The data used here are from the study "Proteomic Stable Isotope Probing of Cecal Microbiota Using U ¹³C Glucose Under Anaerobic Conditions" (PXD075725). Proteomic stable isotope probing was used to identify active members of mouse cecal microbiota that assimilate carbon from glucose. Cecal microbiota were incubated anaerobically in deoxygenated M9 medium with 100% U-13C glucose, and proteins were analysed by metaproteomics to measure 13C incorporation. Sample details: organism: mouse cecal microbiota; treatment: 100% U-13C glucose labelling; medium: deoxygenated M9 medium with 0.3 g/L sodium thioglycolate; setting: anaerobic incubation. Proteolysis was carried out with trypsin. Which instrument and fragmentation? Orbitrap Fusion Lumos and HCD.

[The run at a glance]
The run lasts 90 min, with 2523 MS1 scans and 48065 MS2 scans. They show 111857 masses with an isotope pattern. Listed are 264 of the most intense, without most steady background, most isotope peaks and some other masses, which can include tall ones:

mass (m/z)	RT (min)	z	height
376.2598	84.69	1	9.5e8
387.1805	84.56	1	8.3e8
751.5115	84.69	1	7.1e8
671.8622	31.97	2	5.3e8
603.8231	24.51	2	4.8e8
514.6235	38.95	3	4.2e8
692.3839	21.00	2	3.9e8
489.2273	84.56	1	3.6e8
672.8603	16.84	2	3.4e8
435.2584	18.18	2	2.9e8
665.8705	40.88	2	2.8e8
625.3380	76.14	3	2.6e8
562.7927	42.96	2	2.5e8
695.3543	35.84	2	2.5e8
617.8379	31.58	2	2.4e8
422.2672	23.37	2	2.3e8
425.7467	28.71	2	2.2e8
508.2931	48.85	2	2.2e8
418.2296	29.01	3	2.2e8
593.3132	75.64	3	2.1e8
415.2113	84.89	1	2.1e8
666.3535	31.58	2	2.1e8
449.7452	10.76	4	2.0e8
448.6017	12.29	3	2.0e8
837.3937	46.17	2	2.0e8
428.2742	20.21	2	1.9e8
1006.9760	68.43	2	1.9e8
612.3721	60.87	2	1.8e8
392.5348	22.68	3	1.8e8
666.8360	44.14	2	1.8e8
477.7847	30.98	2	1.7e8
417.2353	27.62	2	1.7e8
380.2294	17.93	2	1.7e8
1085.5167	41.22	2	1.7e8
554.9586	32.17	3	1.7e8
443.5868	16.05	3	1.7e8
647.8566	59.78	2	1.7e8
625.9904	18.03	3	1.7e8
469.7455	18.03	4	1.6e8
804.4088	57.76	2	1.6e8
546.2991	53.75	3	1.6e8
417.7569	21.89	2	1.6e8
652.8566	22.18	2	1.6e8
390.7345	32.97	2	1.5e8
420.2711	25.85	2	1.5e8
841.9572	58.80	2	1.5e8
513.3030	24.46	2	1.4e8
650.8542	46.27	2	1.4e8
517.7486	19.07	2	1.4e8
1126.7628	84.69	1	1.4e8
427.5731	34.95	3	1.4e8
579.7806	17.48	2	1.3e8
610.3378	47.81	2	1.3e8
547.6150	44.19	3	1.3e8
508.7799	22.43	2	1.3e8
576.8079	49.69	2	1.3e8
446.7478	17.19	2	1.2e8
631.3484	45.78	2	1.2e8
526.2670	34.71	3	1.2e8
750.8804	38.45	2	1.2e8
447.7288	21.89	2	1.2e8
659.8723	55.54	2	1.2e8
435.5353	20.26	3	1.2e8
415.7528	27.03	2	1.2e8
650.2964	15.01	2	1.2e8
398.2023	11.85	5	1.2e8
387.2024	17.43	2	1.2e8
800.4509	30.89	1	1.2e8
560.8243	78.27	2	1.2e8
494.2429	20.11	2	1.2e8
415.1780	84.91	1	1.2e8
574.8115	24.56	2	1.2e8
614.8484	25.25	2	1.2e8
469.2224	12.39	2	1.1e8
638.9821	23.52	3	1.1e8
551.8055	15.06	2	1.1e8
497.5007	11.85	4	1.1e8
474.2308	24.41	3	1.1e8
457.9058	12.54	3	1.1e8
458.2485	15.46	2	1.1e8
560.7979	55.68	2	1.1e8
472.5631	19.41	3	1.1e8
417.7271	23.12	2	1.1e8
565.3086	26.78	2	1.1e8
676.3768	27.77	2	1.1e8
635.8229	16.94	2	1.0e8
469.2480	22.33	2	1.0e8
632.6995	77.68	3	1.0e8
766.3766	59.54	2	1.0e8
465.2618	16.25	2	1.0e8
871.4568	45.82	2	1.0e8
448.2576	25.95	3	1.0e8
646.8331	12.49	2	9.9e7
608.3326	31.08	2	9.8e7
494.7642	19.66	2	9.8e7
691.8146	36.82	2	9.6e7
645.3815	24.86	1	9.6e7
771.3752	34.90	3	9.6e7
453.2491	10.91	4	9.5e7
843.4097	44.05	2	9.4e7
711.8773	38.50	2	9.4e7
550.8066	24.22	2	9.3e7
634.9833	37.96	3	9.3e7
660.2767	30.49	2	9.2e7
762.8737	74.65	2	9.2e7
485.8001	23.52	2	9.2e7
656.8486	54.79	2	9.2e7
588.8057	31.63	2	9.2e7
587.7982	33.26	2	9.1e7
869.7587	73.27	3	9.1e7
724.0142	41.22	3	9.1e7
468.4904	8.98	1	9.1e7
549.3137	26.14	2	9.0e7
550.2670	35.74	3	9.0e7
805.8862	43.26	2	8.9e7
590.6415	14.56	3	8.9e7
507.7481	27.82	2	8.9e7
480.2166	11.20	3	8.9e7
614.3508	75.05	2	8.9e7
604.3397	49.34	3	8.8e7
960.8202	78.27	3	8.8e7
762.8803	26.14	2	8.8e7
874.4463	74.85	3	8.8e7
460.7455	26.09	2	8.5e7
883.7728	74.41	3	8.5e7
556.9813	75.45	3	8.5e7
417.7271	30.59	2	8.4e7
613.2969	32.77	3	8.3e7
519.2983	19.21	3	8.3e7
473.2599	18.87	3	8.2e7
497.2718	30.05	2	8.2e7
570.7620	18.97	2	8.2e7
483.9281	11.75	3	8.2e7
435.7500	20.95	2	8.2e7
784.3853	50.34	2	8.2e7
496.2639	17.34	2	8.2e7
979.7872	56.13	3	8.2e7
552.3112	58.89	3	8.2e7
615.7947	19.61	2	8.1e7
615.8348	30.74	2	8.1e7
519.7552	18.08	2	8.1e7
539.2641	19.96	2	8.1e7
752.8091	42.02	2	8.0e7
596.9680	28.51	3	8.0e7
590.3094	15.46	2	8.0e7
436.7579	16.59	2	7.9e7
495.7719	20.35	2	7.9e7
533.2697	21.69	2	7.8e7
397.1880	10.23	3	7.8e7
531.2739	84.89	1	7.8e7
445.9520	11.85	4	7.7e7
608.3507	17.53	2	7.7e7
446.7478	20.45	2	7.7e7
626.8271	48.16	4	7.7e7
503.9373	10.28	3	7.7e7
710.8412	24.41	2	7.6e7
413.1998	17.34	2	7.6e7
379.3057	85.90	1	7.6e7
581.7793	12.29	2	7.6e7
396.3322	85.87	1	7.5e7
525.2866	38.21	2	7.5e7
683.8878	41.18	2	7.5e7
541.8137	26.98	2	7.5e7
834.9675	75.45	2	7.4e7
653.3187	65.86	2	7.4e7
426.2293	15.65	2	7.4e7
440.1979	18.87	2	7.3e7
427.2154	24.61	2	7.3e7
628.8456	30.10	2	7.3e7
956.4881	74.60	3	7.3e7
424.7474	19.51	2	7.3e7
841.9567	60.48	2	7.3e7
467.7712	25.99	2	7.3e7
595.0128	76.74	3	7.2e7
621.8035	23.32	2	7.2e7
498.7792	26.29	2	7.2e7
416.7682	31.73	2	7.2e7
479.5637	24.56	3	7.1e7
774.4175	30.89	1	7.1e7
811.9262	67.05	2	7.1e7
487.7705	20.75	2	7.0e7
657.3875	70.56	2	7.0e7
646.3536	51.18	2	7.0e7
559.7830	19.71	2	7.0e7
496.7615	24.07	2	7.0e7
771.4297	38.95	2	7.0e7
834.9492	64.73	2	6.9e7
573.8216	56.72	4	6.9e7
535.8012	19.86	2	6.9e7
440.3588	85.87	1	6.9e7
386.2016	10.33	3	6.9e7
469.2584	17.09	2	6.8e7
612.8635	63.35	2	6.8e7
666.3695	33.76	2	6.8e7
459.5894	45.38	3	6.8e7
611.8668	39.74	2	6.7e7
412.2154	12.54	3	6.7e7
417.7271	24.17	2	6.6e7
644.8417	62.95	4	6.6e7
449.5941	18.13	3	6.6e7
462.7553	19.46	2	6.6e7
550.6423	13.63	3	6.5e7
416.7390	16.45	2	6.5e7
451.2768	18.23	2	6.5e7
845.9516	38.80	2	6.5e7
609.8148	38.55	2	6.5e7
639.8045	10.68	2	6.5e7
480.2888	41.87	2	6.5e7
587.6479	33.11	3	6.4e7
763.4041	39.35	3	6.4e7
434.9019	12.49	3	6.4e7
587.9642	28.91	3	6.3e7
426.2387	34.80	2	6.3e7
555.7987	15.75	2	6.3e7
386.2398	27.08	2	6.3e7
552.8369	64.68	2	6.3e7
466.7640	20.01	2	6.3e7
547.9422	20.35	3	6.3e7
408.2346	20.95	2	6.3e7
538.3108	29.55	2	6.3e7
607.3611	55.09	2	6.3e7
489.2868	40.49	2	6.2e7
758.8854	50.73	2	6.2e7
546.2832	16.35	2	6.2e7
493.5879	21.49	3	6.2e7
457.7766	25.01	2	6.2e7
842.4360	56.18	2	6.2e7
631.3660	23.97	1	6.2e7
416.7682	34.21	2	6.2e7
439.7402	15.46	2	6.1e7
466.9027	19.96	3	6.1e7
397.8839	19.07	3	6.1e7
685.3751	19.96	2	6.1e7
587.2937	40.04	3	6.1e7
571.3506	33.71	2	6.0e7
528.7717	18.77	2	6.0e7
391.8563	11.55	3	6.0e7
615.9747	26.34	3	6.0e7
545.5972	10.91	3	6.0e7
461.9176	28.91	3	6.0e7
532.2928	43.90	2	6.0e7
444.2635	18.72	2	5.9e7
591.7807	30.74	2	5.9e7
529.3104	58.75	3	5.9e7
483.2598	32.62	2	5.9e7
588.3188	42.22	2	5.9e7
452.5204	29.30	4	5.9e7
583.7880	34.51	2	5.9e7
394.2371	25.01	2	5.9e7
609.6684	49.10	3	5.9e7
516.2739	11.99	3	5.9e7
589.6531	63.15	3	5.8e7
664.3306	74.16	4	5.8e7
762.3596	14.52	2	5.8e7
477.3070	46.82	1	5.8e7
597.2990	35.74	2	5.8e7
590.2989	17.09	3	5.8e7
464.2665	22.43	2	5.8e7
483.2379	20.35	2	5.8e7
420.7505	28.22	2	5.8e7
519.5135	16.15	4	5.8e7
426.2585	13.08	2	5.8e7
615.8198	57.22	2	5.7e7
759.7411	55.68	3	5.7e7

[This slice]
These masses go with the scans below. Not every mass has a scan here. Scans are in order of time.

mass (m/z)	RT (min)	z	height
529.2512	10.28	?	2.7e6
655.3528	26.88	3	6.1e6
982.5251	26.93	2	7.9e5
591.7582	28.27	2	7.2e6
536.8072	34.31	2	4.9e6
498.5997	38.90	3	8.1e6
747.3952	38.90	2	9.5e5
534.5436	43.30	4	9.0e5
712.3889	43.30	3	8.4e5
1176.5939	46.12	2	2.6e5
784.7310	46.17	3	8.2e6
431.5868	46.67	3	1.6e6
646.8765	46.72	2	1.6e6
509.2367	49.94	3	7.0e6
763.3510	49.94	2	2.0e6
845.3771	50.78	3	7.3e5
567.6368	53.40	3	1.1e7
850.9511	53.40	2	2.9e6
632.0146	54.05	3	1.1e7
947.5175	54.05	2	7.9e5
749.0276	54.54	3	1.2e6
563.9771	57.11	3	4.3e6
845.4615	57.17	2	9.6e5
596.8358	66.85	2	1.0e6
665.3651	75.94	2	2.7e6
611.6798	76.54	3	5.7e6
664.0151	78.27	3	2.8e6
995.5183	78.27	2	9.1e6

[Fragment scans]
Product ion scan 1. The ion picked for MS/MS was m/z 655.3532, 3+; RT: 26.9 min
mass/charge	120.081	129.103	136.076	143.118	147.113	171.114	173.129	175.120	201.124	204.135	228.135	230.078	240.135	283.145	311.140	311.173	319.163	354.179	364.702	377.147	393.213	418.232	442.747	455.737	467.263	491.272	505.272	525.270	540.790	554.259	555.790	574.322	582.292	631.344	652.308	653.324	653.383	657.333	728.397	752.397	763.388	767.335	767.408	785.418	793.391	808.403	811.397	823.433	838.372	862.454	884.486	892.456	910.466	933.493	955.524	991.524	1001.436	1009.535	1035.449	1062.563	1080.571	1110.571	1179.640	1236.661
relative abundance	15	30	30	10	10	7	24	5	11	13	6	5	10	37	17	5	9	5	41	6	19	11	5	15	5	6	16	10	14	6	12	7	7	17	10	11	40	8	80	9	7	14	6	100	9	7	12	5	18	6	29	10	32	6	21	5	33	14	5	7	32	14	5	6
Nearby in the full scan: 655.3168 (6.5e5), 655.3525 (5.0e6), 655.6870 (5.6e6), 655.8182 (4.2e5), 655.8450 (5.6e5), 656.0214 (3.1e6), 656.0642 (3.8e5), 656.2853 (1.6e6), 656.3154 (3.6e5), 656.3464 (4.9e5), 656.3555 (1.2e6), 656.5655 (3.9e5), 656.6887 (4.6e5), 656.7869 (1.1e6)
Peak identities: 129.10 = y1-H2O+ | 143.12 = int(VA-CO) | 147.11 = y1+ | 171.11 = int(VA) | 204.14 = y2+ | 228.14 = int(AVG) | 240.14 = b2-H2O+ | 311.17 = int(VGPG) | 319.16 = y3+ | 354.18 = int(PQQ) | 364.70 = y8++ | 393.21 = y9++ | 418.23 = y4+ | 442.75 = y10++ | 455.74 = b8++ | 505.27 = b9++ | 525.27 = int(PGGVVD) | 540.79 = b10++ | 554.26 = int(PQQAE) | 574.32 = y6+ | 631.34 = y7+ | 653.32 = int(PQQAEV) | 728.40 = y8+ | 767.41 = y9-H2O+ | 785.42 = y9+ | 793.39 = b7-H2O+ | 811.40 = b7+ | 884.49 = y10+ | 892.46 = b8-H2O+ | 910.47 = b8+ | 955.52 = y11+ | 991.52 = b9-H2O+ | 1009.54 = b9+ | 1062.56 = b10-H2O+ | 1080.57 = b10+ | 1179.64 = b11+ | 1236.66 = b12+
Match: EKPQQAEVVAVGPGGVVDGK
Reliability: almost certain, 99%
Further peaks fit a co-eluting peptide: YFYADGYQER, 2+, precursor 656.29. Ions: 175.12 = y1+ | 311.14 = b2+ | 652.31 = y5+ | 767.34 = y6+ | 838.37 = y7+ | 1001.44 = y8+

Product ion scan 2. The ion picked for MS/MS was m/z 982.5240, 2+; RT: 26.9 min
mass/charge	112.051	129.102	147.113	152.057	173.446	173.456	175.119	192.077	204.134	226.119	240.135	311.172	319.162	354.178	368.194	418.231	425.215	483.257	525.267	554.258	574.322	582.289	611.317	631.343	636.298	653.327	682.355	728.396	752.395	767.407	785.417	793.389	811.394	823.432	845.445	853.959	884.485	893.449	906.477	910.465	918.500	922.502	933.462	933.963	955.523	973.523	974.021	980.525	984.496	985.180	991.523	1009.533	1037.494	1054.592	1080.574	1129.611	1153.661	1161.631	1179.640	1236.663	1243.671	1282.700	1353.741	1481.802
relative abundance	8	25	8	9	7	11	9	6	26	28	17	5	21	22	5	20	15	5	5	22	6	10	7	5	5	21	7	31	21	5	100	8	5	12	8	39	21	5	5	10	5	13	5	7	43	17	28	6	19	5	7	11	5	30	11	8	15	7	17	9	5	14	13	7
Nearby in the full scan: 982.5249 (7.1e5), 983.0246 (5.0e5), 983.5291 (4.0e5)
Same neutral mass as scan 1, in a different charge state and at about the same time. Shared peaks include that scan's y3+, y4+, y6+, y7+, y8+, y9+, y10+ and y11+.
Peak identities: 129.10 = y1-H2O+ | 147.11 = y1+ | 204.13 = y2+ | 226.12 = int(PQ) | 240.14 = b2-H2O+ | 311.17 = int(VGPG) | 319.16 = y3+ | 354.18 = int(PQQ) | 418.23 = y4+ | 425.22 = int(PQQA) | 483.26 = b4+ | 525.27 = int(PGGVVD) | 554.26 = int(PQQAE) | 574.32 = y6+ | 611.32 = b5+ | 631.34 = y7+ | 653.33 = int(PQQAEV) | 682.36 = b6+ | 728.40 = y8+ | 767.41 = y9-H2O+ | 785.42 = y9+ | 793.39 = b7-H2O+ | 811.39 = b7+ | 845.45 = y18-NH3++ | 853.96 = y18++ | 884.49 = y10+ | 910.47 = b8+ | 955.52 = y11+ | 973.52 = precursor-H2O++ | 974.02 = precursor-NH3++ | 991.52 = b9-H2O+ | 1009.53 = b9+ | 1054.59 = y12+ | 1080.57 = b10+ | 1153.66 = y13+ | 1161.63 = b11-H2O+ | 1179.64 = b11+ | 1236.66 = b12+ | 1282.70 = y14+ | 1353.74 = y15+ | 1481.80 = y16+
Match: EKPQQAEVVAVGPGGVVDGK
Reliability: almost certain, 99%

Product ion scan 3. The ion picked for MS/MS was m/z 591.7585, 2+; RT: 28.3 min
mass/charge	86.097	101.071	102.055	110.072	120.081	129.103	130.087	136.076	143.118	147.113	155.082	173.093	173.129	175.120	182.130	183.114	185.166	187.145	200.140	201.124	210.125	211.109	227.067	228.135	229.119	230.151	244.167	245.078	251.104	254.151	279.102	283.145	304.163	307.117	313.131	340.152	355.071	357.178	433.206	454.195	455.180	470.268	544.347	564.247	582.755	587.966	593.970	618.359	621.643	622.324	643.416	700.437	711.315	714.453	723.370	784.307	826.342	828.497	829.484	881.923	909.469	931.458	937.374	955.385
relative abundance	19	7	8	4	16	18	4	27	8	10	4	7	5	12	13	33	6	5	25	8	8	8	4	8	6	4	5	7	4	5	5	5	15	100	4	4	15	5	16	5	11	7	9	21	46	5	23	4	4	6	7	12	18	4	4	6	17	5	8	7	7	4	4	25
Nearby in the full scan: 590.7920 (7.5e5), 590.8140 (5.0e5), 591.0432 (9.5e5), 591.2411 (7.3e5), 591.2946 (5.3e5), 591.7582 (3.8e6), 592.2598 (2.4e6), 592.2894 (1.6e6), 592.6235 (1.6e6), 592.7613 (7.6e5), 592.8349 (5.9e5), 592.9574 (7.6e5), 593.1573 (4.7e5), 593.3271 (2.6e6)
Peak identities: 101.07 = a1+ | 102.06 = imm. E | 120.08 = imm. F | 175.12 = y1+ | 200.14 = a2+ | 210.13 = b2-H2O+ | 211.11 = b2-NH3+ | 228.14 = b2+ | 304.16 = y2+ | 340.15 = b3-NH3+ | 357.18 = b3+ | 433.21 = y3+ | 454.20 = b4-H2O+ | 455.18 = b4-NH3+ | 564.25 = y4+ | 582.76 = precursor-H2O++ | 711.32 = y5+ | 826.34 = y6+ | 937.37 = y7-H2O+ | 955.39 = y7+
Match: QVEDFMEER
Reliability: almost certain, 99%

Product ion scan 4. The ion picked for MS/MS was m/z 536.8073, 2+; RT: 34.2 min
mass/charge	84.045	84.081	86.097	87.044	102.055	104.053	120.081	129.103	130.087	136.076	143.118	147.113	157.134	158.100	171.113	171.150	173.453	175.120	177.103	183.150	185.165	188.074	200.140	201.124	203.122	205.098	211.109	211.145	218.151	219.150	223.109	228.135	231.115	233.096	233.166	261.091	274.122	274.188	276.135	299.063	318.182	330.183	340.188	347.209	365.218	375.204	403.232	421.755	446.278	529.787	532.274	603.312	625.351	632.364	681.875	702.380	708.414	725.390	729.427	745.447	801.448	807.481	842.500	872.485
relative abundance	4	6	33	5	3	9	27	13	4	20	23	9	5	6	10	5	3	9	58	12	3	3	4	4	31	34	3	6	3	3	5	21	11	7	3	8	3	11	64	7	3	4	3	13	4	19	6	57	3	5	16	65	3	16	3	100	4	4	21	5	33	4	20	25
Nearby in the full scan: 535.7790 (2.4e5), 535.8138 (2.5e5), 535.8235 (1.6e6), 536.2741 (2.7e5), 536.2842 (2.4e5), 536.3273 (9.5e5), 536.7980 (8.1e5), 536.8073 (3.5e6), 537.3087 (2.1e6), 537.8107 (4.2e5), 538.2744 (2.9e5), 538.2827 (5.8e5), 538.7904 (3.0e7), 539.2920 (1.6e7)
Peak identities: 84.05 = imm. E-H2O | 84.08 = imm. K-NH3 | 86.10 = imm. L/I | 102.06 = imm. E | 104.05 = imm. M | 129.10 = y1-H2O+ | 130.09 = y1-NH3+ | 147.11 = y1+ | 200.14 = y2-H2O+ | 201.12 = y2-NH3+ | 203.12 = a2+ | 218.15 = y2+ | 231.12 = b2+ | 340.19 = int(PIE) | 421.76 = y8++ | 632.36 = y6+ | 745.45 = y7+ | 842.50 = y8+
Match: MVPIESVVAK
Reliability: highly likely, 85%

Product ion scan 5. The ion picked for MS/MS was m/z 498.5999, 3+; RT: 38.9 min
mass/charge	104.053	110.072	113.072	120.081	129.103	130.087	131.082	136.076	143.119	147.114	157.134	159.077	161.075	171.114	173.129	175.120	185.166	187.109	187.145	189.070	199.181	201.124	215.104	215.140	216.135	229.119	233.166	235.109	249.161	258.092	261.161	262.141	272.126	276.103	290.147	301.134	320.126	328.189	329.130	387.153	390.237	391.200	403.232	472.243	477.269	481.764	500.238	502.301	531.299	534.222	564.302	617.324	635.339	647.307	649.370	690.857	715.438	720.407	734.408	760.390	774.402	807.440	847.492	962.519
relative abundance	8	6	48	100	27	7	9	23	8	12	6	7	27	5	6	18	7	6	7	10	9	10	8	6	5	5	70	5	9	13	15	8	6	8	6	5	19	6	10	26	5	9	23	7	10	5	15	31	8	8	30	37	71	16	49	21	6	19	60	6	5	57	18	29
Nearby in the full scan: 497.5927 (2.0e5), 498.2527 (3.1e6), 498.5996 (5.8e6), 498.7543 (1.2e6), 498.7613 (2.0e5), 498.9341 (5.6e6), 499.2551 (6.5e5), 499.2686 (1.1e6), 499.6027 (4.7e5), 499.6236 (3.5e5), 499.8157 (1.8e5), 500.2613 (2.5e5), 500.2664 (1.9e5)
Peak identities: 120.08 = imm. F | 129.10 = y1-H2O+ | 130.09 = y1-NH3+ | 131.08 = int(AS-CO) | 143.12 = int(VA-CO) | 147.11 = y1+ | 159.08 = int(AS) | 171.11 = int(VA) | 187.11 = y3-NH3++ | 201.12 = int(DI-CO) | 215.10 = int(DV) | 216.14 = int(SK) | 229.12 = int(DI) | 233.17 = a2+ | 261.16 = b2+ | 262.14 = y2+ | 272.13 = int(GDV) | 320.13 = int(FGD) | 328.19 = int(VDI) | 387.15 = int(GDVD) | 390.24 = y3+ | 477.27 = y4+ | 481.76 = y9++ | 531.30 = y10++ | 564.30 = y5+ | 617.32 = y12++ | 635.34 = y6+ | 647.31 = b6+ | 690.86 = y13++ | 734.41 = y7+ | 760.39 = b7+ | 847.49 = y8+ | 962.52 = y9+
Match: LFGDVDIVASSKDK
Reliability: almost certain, 99%

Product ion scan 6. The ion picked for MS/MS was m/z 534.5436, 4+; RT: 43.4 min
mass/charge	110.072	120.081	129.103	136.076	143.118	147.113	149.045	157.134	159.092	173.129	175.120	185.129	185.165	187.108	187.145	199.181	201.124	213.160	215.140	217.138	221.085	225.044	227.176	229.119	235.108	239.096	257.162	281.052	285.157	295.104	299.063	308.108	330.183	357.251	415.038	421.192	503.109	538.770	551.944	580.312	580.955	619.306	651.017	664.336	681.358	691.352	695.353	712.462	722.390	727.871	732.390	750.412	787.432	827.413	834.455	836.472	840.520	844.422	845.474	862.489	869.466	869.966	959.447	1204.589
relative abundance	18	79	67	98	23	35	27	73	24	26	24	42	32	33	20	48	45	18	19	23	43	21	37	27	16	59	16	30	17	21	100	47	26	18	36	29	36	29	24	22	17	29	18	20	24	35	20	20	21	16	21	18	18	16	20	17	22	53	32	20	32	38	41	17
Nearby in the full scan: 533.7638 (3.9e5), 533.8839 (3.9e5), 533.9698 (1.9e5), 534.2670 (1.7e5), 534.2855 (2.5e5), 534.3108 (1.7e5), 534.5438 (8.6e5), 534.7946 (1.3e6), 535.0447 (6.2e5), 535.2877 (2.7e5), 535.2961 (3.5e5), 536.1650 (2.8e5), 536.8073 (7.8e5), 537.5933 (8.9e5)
Peak identities: 110.07 = imm. H | 129.10 = y1-H2O+ | 147.11 = y1+ | 157.13 = a2+ | 185.13 = b2+ | 538.77 = y9++ | 651.02 = y19+++ | 664.34 = y5+ | 727.87 = y13++ | 869.47 = y16++ | 869.97 = y16++ isotope | 1204.59 = y11+
Match: LAGGVAVLHIGAPSEVEMKEK
Reliability: highly likely, 90%

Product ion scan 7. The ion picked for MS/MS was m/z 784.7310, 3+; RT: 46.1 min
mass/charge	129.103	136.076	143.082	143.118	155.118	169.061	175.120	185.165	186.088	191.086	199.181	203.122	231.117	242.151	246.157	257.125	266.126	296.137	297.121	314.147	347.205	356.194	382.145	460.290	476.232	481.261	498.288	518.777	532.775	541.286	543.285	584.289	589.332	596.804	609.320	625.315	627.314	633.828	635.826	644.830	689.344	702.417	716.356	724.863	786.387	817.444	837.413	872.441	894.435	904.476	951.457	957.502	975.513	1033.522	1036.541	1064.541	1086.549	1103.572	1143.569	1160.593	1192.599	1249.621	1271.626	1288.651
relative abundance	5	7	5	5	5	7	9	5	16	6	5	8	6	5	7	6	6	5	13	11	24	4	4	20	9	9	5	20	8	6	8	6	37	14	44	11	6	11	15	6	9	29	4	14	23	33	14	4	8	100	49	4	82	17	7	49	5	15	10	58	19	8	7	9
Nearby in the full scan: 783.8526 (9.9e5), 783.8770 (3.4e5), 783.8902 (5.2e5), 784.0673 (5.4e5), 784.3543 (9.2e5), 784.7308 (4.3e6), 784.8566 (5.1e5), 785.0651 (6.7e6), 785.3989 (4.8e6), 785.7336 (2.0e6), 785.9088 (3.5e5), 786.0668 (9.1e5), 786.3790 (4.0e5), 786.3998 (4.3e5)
Peak identities: 175.12 = y1+ | 186.09 = int(QG) | 203.12 = a2+ | 231.12 = b2+ | 242.15 = int(IQ) | 246.16 = y2+ | 257.13 = int(GQA) | 266.13 = int(HQ) | 314.15 = int(QGQ) | 347.21 = y3+ | 356.19 = int(GGIQ) | 460.29 = y4+ | 476.23 = b9++ | 481.26 = b4+ | 532.78 = b10++ | 543.29 = y10-H2O++ | 584.29 = int(PMGGIQ) | 589.33 = y5+ | 596.80 = b11++ | 609.32 = b5+ | 625.32 = b12++ | 635.83 = y12-H2O++ | 644.83 = y12++ | 689.34 = b13++ | 702.42 = y6+ | 716.36 = b14-NH3++ | 724.86 = b14++ | 817.44 = y7+ | 837.41 = b7+ | 872.44 = y17++ | 894.44 = b8+ | 904.48 = y8+ | 951.46 = b9+ | 957.50 = y9-H2O+ | 975.51 = y9+ | 1036.54 = a10+ | 1064.54 = b10+ | 1086.55 = y10-NH3+ | 1103.57 = y10+ | 1143.57 = y11-NH3+ | 1160.59 = y11+ | 1192.60 = b11+ | 1249.62 = b12+ | 1271.63 = y12-NH3+ | 1288.65 = y12+
Match: VMIHQPMGGIQGQASDIEITAR
Reliability: almost certain, 99%

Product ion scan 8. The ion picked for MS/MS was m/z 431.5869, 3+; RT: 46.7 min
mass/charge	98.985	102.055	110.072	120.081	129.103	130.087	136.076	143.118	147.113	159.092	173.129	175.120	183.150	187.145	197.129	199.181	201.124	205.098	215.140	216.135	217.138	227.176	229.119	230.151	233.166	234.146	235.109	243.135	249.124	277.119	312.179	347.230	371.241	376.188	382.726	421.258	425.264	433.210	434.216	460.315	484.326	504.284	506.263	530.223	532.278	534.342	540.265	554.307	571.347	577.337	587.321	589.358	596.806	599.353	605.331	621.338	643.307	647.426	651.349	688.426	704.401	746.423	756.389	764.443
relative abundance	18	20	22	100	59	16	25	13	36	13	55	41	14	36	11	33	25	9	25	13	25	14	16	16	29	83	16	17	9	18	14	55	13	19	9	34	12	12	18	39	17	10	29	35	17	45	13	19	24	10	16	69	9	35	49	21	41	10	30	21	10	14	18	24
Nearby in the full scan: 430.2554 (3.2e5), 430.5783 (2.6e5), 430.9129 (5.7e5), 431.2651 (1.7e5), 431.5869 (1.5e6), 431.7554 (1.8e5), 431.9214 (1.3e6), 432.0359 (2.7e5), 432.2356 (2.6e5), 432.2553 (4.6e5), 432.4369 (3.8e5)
Peak identities: 102.06 = imm. E | 120.08 = imm. F | 129.10 = y1-H2O+ | 130.09 = y1-NH3+ | 147.11 = y1+ | 216.14 = y2-H2O+ | 230.15 = b2+ | 234.15 = y2+ | 347.23 = y3+ | 376.19 = int(FEV) | 460.32 = y4+ | 504.28 = int(KFEV) | 506.26 = b4+ | 571.35 = y5-H2O+ | 577.34 = a5+ | 587.32 = b5-H2O+ | 589.36 = y5+ | 605.33 = b5+ | 688.43 = y6+ | 704.40 = b6+
Match: TKFEVVEILSK
Reliability: almost certain, 99%

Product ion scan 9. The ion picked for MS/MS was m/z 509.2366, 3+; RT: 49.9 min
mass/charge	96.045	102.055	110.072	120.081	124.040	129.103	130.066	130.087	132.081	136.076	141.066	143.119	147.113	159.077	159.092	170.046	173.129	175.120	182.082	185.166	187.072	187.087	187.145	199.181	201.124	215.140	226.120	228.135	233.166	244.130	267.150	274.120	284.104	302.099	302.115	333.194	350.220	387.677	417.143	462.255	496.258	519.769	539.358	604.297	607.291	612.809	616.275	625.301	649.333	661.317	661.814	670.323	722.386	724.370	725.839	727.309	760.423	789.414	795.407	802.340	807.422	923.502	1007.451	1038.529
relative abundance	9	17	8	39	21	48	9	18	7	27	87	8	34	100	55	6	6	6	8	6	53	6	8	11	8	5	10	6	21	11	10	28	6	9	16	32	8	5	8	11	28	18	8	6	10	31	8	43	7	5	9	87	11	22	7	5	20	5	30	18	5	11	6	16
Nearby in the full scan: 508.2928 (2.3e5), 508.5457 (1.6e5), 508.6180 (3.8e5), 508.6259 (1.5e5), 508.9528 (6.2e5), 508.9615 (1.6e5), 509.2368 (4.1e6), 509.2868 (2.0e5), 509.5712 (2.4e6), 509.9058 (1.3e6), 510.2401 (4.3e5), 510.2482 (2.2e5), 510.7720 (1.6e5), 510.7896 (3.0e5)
Peak identities: 102.06 = imm. E | 129.10 = y1-H2O+ | 130.09 = y1-NH3+ | 136.08 = imm. Y | 147.11 = y1+ | 159.08 = a2+ | 159.09 = imm. W | 187.07 = b2+ | 244.13 = int(DK) | 274.12 = int(DW-CO) | 302.10 = b3+ | 302.12 = int(DW) | 333.19 = y2+ | 417.14 = int(DWD) | 462.26 = y7++ | 496.26 = y3+ | 519.77 = y8++ | 604.30 = y9-NH3++ | 607.29 = y4-H2O+ | 612.81 = y9++ | 625.30 = y4+ | 661.32 = y10-H2O++ | 661.81 = y10-NH3++ | 670.32 = y10++ | 724.37 = y5+ | 725.84 = y11-H2O++ | 795.41 = y6+ | 802.34 = b7+ | 923.50 = y7+ | 1038.53 = y8+
Match: GEDWDKAVEYWK
Reliability: almost certain, 99%

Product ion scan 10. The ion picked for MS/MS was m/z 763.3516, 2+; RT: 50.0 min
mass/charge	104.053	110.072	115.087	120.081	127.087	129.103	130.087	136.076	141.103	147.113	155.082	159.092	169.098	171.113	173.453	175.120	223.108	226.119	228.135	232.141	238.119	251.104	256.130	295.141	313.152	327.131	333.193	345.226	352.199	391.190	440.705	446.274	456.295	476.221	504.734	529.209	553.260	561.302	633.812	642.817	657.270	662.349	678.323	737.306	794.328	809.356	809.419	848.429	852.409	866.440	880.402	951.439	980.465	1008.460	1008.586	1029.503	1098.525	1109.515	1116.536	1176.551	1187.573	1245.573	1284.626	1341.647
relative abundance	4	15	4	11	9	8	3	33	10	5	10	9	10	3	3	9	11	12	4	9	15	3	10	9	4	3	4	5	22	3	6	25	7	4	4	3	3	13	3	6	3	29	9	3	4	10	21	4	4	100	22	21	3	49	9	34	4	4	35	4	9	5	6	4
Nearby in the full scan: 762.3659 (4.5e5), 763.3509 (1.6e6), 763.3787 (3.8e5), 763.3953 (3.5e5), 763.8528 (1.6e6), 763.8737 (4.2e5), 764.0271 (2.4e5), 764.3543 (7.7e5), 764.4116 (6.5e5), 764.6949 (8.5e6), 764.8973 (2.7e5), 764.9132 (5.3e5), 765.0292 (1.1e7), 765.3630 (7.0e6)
Peak identities: 129.10 = y1-H2O+ | 130.09 = y1-NH3+ | 136.08 = imm. Y | 147.11 = y1+ | 159.09 = imm. W | 333.19 = y2+
Match: GEDWDKAVEYWK
Reliability: about even, 60%

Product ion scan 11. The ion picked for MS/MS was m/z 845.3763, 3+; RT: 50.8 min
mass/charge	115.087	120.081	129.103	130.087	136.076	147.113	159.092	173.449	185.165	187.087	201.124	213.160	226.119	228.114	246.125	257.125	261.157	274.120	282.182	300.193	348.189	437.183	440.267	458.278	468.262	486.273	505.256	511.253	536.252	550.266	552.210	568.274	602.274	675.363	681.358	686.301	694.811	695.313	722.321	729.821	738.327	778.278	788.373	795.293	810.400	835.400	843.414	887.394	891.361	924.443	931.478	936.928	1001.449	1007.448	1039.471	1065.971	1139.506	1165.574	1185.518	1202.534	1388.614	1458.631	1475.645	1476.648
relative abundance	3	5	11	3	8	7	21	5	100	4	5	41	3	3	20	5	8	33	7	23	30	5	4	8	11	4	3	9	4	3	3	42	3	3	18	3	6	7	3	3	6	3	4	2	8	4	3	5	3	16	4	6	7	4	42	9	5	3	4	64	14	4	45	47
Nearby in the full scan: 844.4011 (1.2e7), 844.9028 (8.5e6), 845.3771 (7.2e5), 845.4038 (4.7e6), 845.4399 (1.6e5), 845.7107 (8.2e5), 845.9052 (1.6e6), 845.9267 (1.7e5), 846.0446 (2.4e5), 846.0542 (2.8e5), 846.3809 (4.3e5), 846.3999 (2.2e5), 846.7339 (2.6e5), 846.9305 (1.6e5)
Peak identities: 115.09 = a2+ | 120.08 = imm. F | 136.08 = imm. Y | 257.13 = b3+ | 722.32 = y6+ | 887.39 = y15++ | 936.93 = y16++ | 1001.45 = y17++ | 1065.97 = y18++ | 1139.51 = y19++
Match: AANFEEVC[Carbamidomethyl]LGYSKE[Methyl]EAMEEASR
Reliability: less likely, 10%
Other contenders: AANFEEVC[Carbamidomethyl]LGYSKEE[Methyl]AMEEASR - less likely, 10%; AANFEEVC[Carbamidomethyl]LGYSKEEAME[Methyl]EASR - less likely, 5%; AANFEEVC[Carbamidomethyl]LGYSKEEAMEE[Methyl]ASR - less likely, 5%

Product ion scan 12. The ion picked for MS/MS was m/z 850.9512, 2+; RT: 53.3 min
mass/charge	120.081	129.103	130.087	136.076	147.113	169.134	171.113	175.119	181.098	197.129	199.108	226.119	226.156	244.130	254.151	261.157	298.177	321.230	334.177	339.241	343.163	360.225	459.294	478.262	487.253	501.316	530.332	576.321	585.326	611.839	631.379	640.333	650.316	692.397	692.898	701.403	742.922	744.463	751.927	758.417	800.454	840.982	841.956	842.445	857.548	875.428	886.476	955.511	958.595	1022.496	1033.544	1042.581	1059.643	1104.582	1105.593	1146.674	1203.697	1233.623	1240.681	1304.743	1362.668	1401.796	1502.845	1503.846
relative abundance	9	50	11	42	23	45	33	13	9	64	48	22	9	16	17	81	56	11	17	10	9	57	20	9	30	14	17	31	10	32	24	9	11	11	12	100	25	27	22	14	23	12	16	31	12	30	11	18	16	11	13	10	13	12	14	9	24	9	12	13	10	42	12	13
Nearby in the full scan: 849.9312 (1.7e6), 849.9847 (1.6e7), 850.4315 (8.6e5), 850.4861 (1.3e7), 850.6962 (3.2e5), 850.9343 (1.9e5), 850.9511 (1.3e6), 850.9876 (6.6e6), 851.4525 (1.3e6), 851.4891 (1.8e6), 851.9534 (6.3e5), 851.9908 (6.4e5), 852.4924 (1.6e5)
Peak identities: 120.08 = imm. F | 175.12 = y1+ | 226.16 = b2+ | 321.23 = b3-H2O+ | 339.24 = b3+ | 501.32 = y4+ | 758.42 = y7+ | 841.96 = precursor-H2O++ | 842.45 = precursor-NH3++ | 886.48 = y8+ | 1033.54 = y9+ | 1104.58 = y10+ | 1105.59 = y10+ isotope | 1233.62 = y11+ | 1362.67 = y12+
Match: KPIEEAFQAADNVLR
Reliability: highly likely, 90%
Further peaks fit a co-eluting peptide: VPTPTGSTTILTAVVNK, 2+, precursor 849.98. Ions: 147.11 = y1+ | 197.13 = b2+ | 261.16 = y2+ | 298.18 = b3+ | 360.23 = y3+ | 459.29 = y4+ | 530.33 = y5+ | 631.38 = y6+ | 640.33 = b7+ | 744.46 = y7+ | 857.55 = y8+ | 955.51 = b10+ | 958.60 = y9+ | 1059.64 = y10+ | 1146.67 = y11+ | 1203.70 = y12+ | 1240.68 = b13+ | 1304.74 = y13+ | 1401.80 = y14+ | 1502.85 = y15+

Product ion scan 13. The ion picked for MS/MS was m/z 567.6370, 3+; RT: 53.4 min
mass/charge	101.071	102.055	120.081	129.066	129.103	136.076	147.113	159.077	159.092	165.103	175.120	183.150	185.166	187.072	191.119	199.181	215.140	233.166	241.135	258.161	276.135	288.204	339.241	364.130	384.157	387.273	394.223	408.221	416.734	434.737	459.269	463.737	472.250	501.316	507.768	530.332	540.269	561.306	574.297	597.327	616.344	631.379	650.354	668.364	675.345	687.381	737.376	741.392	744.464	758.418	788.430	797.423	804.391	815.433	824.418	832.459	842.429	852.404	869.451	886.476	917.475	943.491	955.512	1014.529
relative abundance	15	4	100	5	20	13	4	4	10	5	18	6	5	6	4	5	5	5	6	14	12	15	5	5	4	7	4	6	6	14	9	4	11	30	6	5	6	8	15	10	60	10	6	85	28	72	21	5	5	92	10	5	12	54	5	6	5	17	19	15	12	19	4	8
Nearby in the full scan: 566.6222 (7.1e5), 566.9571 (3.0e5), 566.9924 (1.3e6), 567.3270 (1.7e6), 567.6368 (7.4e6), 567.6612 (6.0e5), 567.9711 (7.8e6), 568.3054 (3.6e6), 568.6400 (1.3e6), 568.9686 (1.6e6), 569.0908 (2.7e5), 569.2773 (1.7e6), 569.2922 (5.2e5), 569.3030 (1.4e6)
The same neutral mass as scan 12, in a different charge state and at about the same time. Shared peaks include that scan's b3+, y1+, y4+, y7+ and y8+.
Peak identities: 101.07 = imm. Q | 102.06 = imm. E | 120.08 = imm. F | 159.08 = int(AD-CO) | 175.12 = y1+ | 187.07 = int(AD) | 276.14 = int(FQ) | 288.20 = y2+ | 339.24 = b3+ | 387.27 = y3+ | 408.22 = b7++ | 434.74 = y8-H2O++ | 463.74 = b8-NH3++ | 472.25 = b8++ | 501.32 = y4+ | 507.77 = b9++ | 540.27 = int(PIEEA) | 597.33 = b5+ | 616.34 = y5+ | 650.35 = b6-H2O+ | 668.36 = b6+ | 687.38 = y6+ | 741.39 = y7-NH3+ | 758.42 = y7+ | 797.42 = b7-H2O+ | 815.43 = b7+ | 869.45 = y8-NH3+ | 886.48 = y8+ | 943.49 = b8+ | 1014.53 = b9+
Match: KPIEEAFQAADNVLR
Reliability: almost certain, 99%
Further peaks fit a co-eluting peptide: VPTPTGSTTILTAVVNK, 3+, precursor 566.99. Ions: 147.11 = y1+ | 530.33 = y5+ | 631.38 = y6+ | 744.46 = y7+ | 842.43 = b9+ | 955.51 = b10+

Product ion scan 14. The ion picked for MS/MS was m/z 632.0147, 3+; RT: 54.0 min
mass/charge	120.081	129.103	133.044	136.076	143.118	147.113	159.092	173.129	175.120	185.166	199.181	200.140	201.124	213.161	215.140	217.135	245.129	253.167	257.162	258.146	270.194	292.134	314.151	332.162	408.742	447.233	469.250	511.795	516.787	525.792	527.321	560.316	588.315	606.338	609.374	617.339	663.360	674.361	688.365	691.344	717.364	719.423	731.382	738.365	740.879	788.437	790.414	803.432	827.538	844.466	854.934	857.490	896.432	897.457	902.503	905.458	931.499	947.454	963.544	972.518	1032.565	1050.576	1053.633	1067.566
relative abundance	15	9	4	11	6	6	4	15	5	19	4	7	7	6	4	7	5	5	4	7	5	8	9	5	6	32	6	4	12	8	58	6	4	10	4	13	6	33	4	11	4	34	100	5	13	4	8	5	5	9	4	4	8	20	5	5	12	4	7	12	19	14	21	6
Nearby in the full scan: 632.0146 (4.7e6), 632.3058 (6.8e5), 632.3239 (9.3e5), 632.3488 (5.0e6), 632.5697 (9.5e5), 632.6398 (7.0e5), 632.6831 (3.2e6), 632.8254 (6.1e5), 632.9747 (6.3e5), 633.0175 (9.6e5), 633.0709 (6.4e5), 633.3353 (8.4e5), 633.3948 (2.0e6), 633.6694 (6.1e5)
Peak identities: 120.08 = imm. F | 173.13 = int(SI-CO) | 175.12 = y1+ | 199.18 = a2+ | 201.12 = int(SI) | 217.14 = int(PF-CO) | 245.13 = int(PF) | 258.15 = int(SIG) | 314.15 = int(PFS-H2O) | 332.16 = int(PFS) | 408.74 = b7++ | 447.23 = y4+ | 516.79 = b9-H2O++ | 525.79 = b9++ | 560.32 = y5+ | 588.32 = y12++ | 606.34 = b5+ | 617.34 = y6+ | 674.36 = y7+ | 719.42 = b6+ | 731.38 = y8+ | 844.47 = y9+ | 931.50 = y10+ | 963.54 = b8+ | 1032.57 = b9-H2O+ | 1050.58 = b9+
Match: LLNHQLPFSIGGGIGQSR
Reliability: almost certain, 99%

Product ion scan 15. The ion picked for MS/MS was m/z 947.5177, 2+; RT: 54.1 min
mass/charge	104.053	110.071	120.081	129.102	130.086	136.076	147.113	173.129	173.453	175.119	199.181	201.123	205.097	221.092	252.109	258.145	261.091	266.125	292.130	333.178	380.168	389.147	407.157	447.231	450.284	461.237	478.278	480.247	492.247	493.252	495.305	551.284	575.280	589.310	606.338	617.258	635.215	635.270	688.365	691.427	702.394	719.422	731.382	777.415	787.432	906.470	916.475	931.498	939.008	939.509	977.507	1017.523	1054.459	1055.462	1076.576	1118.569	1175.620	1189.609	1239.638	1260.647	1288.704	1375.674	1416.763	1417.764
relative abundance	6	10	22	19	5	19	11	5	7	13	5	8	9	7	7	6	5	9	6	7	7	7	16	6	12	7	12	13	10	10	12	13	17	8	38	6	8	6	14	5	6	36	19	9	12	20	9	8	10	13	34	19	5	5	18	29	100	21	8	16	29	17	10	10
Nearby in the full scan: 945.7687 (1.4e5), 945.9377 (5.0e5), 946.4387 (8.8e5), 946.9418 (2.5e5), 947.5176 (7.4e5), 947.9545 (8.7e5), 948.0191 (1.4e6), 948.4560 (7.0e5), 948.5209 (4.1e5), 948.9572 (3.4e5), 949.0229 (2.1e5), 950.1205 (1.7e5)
Same neutral mass as scan 14, in a different charge state and at about the same time. Recurring here: that scan's b5+, b6+, y1+, y4+, y8+ and y10+.
Peak identities: 110.07 = imm. H | 120.08 = imm. F | 175.12 = y1+ | 199.18 = a2+ | 258.15 = int(SIG) | 380.17 = int(NHQ) | 447.23 = y4+ | 450.28 = a4+ | 478.28 = b4+ | 493.25 = int(LNHQ) | 589.31 = b5-NH3+ | 606.34 = b5+ | 691.43 = a6+ | 702.39 = b6-NH3+ | 719.42 = b6+ | 731.38 = y8+ | 777.42 = y15++ | 931.50 = y10+ | 939.01 = precursor-NH3++ | 939.51 = precursor-NH3++ isotope | 1175.62 = y12+ | 1288.70 = y13+ | 1416.76 = y14+ | 1417.76 = y14+ isotope
Match: LLNHQLPFSIGGGIGQSR
Reliability: highly likely, 90%
Further peaks fit a co-eluting peptide: FGSDLDAATTEVLNQGEK, 2+, precursor 947.95. Ions: 147.11 = y1+ | 205.10 = b2+ | 292.13 = b3+ | 333.18 = y3+ | 407.16 = b4+ | 461.24 = y4+ | 575.28 = y5+ | 635.27 = b6+ | 688.37 = y6+ | 787.43 = y7+ | 916.48 = y8+ | 1017.52 = y9+ | 1118.57 = y10+ | 1189.61 = y11+ | 1260.65 = y12+ | 1375.67 = y13+

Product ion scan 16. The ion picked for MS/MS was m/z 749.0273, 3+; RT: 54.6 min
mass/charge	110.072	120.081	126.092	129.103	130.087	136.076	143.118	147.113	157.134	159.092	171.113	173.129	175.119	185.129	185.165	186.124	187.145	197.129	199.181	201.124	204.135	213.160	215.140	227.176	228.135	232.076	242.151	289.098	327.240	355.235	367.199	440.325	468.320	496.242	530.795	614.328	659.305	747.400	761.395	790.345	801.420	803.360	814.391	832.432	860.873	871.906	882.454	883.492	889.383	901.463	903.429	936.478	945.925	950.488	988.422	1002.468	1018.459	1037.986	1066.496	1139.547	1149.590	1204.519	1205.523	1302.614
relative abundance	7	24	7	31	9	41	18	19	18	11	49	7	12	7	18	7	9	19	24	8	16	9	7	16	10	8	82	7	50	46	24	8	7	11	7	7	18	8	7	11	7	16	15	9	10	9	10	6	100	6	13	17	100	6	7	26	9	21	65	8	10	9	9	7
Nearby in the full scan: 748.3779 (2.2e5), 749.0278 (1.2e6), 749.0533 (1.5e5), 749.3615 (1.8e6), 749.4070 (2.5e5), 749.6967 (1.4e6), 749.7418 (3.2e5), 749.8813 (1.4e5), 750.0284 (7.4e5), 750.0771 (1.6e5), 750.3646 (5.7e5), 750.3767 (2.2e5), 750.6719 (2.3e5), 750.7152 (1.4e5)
Peak identities: 129.10 = y1-H2O+ | 130.09 = y1-NH3+ | 136.08 = imm. Y | 143.12 = a2+ | 147.11 = y1+ | 157.13 = int(AI-CO) | 171.11 = b2+ | 185.13 = int(AI) | 186.12 = y2-H2O+ | 199.18 = int(II-CO) | 204.14 = y2+ | 227.18 = int(II) | 242.15 = b3+ | 327.24 = a4+ | 355.24 = b4+ | 367.20 = y3+ | 440.33 = a5+ | 468.32 = b5+ | 496.24 = y4+ | 659.31 = y5+ | 790.35 = y6+ | 803.36 = y14++ | 860.87 = y15++ | 889.38 = y16++ | 903.43 = y7+ | 945.93 = y17++ | 1002.47 = y18++ | 1018.46 = y8+ | 1037.99 = y19++ | 1066.50 = y20++ | 1204.52 = y10+ | 1205.52 = y10+ isotope
Match: IGAIIGDASDKDADLMYEYGK
Reliability: almost certain, 99%

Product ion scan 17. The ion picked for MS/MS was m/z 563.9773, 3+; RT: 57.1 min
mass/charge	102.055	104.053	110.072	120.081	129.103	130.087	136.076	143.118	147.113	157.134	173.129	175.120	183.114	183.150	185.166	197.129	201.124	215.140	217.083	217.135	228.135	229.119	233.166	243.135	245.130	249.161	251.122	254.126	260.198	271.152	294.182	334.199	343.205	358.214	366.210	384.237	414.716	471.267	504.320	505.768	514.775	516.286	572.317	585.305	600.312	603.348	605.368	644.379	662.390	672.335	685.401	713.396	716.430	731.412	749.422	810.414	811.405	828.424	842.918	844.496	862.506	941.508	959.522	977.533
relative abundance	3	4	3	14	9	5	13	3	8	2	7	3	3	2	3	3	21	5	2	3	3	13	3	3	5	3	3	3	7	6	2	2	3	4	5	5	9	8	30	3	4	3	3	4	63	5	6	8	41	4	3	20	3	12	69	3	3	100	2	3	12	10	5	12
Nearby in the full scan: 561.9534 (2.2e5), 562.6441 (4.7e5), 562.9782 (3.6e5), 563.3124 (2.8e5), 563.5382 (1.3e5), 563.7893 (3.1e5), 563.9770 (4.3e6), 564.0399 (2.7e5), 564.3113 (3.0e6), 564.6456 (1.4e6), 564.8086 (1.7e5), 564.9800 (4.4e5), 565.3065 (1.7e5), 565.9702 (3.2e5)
Peak identities: 102.06 = imm. E | 120.08 = imm. F | 129.10 = y1-H2O+ | 130.09 = y1-NH3+ | 147.11 = y1+ | 173.13 = int(LS-CO) | 183.11 = int(LS-H2O) | 201.12 = int(LS) | 215.14 = int(EI-CO) | 217.08 = int(SE) | 217.14 = int(PF-CO) | 229.12 = int(ID) | 243.14 = int(EI) | 245.13 = int(PF) | 254.13 = b2-NH3+ | 260.20 = y2+ | 271.15 = b2+ | 294.18 = y5-H2O++ | 358.21 = int(PFL) | 366.21 = y7-H2O++ | 384.24 = b3+ | 414.72 = b7++ | 471.27 = b4+ | 504.32 = y4+ | 505.77 = b9-H2O++ | 514.78 = b9++ | 572.32 = a5+ | 600.31 = b5+ | 605.37 = y5+ | 644.38 = y6-H2O+ | 662.39 = y6+ | 685.40 = a6+ | 713.40 = b6+ | 731.41 = y7-H2O+ | 749.42 = y7+ | 810.41 = b7-H2O+ | 811.41 = b7-NH3+ | 828.42 = b7+ | 844.50 = y8-H2O+ | 862.51 = y8+ | 941.51 = b8+ | 959.52 = y9-H2O+ | 977.53 = y9+
Match: NRLSEIDLSGTPFLK
Reliability: almost certain, 99%

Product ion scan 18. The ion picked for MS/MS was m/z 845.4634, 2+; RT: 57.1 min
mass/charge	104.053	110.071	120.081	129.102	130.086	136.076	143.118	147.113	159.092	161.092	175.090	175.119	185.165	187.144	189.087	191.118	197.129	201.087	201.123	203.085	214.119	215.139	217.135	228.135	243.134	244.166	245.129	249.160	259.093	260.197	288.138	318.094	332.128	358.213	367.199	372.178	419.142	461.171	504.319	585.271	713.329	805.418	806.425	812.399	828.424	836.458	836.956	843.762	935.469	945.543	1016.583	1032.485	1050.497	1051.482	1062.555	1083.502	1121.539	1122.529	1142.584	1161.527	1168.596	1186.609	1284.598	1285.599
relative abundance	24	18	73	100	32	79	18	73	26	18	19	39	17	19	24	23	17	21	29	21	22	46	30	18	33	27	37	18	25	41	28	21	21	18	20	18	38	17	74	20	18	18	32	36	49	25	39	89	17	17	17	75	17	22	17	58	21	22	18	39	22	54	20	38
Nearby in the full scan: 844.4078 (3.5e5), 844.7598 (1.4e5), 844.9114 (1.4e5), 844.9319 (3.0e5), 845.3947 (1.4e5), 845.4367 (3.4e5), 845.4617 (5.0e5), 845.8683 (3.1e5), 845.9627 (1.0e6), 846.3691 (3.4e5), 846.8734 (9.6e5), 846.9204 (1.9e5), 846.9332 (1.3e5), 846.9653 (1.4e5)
The same neutral mass as scan 17, at another charge and at about the same time. Recurring here: scan 17's b7+, y1+, y2+ and y4+.
Peak identities: 120.08 = imm. F | 129.10 = y1-H2O+ | 130.09 = y1-NH3+ | 147.11 = y1+ | 260.20 = y2+ | 358.21 = int(PFL) | 504.32 = y4+ | 828.42 = b7+ | 836.46 = precursor-H2O++ | 836.96 = precursor-NH3++ | 1168.60 = b11-H2O+ | 1186.61 = b11+
Match: NRLSEIDLSGTPFLK
Reliability: highly likely, 90%

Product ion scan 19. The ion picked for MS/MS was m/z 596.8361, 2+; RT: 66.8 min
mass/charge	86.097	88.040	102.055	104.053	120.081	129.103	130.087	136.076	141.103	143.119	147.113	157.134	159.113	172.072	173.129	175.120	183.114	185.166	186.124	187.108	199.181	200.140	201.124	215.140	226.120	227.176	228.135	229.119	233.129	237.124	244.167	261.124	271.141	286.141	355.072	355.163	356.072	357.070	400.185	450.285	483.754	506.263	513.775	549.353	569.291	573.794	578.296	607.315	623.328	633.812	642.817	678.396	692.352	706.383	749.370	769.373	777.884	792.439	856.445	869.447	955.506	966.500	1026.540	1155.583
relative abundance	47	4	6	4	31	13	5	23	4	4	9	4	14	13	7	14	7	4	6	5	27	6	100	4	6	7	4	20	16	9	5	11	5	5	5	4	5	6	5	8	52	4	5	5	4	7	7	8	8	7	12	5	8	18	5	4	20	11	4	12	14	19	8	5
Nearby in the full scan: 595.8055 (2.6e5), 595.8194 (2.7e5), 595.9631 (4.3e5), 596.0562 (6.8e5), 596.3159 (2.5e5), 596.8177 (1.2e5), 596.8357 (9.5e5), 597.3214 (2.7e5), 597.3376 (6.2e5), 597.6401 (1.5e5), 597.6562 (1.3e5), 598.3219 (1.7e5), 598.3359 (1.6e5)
Peak identities: 86.10 = imm. L/I | 88.04 = imm. D | 104.05 = imm. M | 129.10 = y1-H2O+ | 130.09 = y1-NH3+ | 136.08 = imm. Y | 147.11 = y1+ | 199.18 = a2+ | 227.18 = b2+ | 261.12 = y2-NH3+ | 483.75 = y8++ | 506.26 = y4+ | 607.32 = y5+ | 706.38 = y6+ | 869.45 = y7+ | 966.50 = y8+
Match: LLPYVTDLMK
Reliability: almost certain, 99%

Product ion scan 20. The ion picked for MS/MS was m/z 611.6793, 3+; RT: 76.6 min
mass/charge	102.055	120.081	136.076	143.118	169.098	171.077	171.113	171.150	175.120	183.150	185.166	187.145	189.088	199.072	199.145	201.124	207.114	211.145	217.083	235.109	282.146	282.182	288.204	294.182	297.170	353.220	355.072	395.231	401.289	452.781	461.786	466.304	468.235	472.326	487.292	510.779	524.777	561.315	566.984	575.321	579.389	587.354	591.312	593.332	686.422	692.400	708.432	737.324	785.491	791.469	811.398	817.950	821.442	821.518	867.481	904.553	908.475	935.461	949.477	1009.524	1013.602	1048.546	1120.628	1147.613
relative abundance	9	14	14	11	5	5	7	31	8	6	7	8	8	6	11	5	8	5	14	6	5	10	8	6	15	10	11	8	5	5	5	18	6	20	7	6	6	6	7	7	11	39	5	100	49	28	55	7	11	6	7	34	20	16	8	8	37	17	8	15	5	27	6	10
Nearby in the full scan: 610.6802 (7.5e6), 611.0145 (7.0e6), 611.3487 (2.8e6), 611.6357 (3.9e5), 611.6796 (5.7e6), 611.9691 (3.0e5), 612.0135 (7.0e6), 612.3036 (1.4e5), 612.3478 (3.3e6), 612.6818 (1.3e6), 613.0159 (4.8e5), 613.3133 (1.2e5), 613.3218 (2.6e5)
Peak identities: 171.15 = a2+ | 175.12 = y1+ | 199.15 = b2+ | 288.20 = y2+ | 294.18 = y5++ | 401.29 = y3+ | 468.24 = b9++ | 472.33 = y4+ | 524.78 = b10++ | 587.35 = y5+ | 686.42 = y6+ | 785.49 = y7+ | 817.95 = y15++ | 821.44 = b16-NH3++ | 867.48 = y16++ | 935.46 = b9+ | 1013.60 = y9+ | 1048.55 = b10+ | 1147.61 = b11+
Match: VVGQDHAIDLVVDAILR
Reliability: almost certain, 99%

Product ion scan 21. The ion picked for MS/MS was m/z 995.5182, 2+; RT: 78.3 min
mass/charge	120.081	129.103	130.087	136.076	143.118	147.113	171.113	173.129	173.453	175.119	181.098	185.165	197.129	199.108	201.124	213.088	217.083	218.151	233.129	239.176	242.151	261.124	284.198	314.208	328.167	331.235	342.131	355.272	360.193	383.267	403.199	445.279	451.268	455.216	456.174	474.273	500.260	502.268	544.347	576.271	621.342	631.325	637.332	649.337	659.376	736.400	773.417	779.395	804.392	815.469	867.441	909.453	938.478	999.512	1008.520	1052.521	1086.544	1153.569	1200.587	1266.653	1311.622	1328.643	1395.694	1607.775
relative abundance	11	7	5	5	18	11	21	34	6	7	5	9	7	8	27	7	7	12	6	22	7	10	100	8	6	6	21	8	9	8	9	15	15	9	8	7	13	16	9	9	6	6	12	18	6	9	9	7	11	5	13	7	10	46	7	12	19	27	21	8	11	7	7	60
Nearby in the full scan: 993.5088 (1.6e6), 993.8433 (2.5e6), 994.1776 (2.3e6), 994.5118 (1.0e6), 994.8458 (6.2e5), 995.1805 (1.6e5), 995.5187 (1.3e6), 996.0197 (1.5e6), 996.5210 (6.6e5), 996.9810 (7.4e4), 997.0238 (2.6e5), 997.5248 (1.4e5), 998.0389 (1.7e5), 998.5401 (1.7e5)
Peak identities: 136.08 = imm. Y | 143.12 = a2+ | 171.11 = b2+ | 175.12 = y1+ | 284.20 = b3+ | 342.13 = int(PDE) | 355.27 = a4+ | 383.27 = b4+ | 451.27 = y3+ | 455.22 = int(PDEI) | 637.33 = y5+ | 736.40 = y6+ | 804.39 = y14++ | 867.44 = y7+ | 938.48 = y8+ | 1052.52 = y9+ | 1153.57 = y10+ | 1266.65 = y11+ | 1395.69 = y12+ | 1607.78 = y14+
Match: GLLVPDEITNAMVADYLR
Reliability: almost certain, 99%

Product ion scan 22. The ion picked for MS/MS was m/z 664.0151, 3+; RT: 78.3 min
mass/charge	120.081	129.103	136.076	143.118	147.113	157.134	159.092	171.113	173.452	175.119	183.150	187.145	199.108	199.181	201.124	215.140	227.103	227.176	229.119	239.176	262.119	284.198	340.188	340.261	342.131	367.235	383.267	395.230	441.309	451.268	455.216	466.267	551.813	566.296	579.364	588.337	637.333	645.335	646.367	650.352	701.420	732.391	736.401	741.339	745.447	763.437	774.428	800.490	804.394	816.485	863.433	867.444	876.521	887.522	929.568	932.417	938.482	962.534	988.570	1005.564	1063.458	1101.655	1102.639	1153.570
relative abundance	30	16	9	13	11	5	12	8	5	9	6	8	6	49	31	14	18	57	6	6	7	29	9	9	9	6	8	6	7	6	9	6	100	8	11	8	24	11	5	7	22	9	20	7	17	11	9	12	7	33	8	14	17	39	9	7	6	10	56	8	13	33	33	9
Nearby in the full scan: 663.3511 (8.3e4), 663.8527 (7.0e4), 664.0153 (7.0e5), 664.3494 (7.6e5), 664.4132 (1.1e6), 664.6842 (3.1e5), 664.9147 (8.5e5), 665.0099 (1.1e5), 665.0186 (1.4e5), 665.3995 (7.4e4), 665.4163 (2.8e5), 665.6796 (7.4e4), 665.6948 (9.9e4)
The same neutral mass as scan 21, at another charge and at about the same time. Shared peaks include that scan's y1+, y3+, y5+, y6+, y7+, y8+, y10+ and y14++.
Peak identities: 136.08 = imm. Y | 143.12 = a2+ | 171.11 = b2+ | 175.12 = y1+ | 284.20 = b3+ | 383.27 = b4+ | 451.27 = y3+ | 566.30 = y4+ | 637.33 = y5+ | 736.40 = y6+ | 804.39 = y14++ | 867.44 = y7+ | 938.48 = y8+ | 1153.57 = y10+
Match: GLLVPDEITNAMVADYLR
Reliability: almost certain, 99%
Further peaks fit a co-eluting peptide: LLITSVIDNLVK, 2+, precursor 664.41. Ions: 147.11 = y1+ | 227.18 = b2+ | 340.26 = b3+ | 441.31 = b4+ | 588.34 = y5+ | 701.42 = y6+ | 800.49 = y7+ | 887.52 = y8+ | 988.57 = y9+ | 1101.66 = y10+

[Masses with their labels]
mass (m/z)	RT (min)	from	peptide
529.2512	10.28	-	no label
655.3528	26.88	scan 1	EKPQQAEVVAVGPGGVVDGK
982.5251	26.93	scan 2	EKPQQAEVVAVGPGGVVDGK
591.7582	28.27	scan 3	QVEDFMEER
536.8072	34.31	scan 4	MVPIESVVAK
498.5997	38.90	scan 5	LFGDVDIVASSKDK
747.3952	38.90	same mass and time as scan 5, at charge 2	LFGDVDIVASSKDK
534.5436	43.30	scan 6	LAGGVAVLHIGAPSEVEMKEK
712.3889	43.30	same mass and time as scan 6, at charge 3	LAGGVAVLHIGAPSEVEMKEK
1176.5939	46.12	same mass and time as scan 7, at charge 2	VMIHQPMGGIQGQASDIEITAR
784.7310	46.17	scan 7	VMIHQPMGGIQGQASDIEITAR
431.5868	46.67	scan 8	TKFEVVEILSK
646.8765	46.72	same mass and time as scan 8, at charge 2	TKFEVVEILSK
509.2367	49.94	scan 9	GEDWDKAVEYWK
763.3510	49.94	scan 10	GEDWDKAVEYWK (uncertain)
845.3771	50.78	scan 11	AANFEEVC[Carbamidomethyl]LGYSKE[Methyl]EAMEEASR (only a guess)
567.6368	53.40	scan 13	KPIEEAFQAADNVLR
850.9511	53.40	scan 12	KPIEEAFQAADNVLR
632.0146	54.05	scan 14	LLNHQLPFSIGGGIGQSR
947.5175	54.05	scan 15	LLNHQLPFSIGGGIGQSR
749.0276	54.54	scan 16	IGAIIGDASDKDADLMYEYGK
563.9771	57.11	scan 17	NRLSEIDLSGTPFLK
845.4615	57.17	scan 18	NRLSEIDLSGTPFLK
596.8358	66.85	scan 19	LLPYVTDLMK
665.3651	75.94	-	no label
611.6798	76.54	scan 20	VVGQDHAIDLVVDAILR
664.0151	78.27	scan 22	GLLVPDEITNAMVADYLR
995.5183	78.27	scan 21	GLLVPDEITNAMVADYLR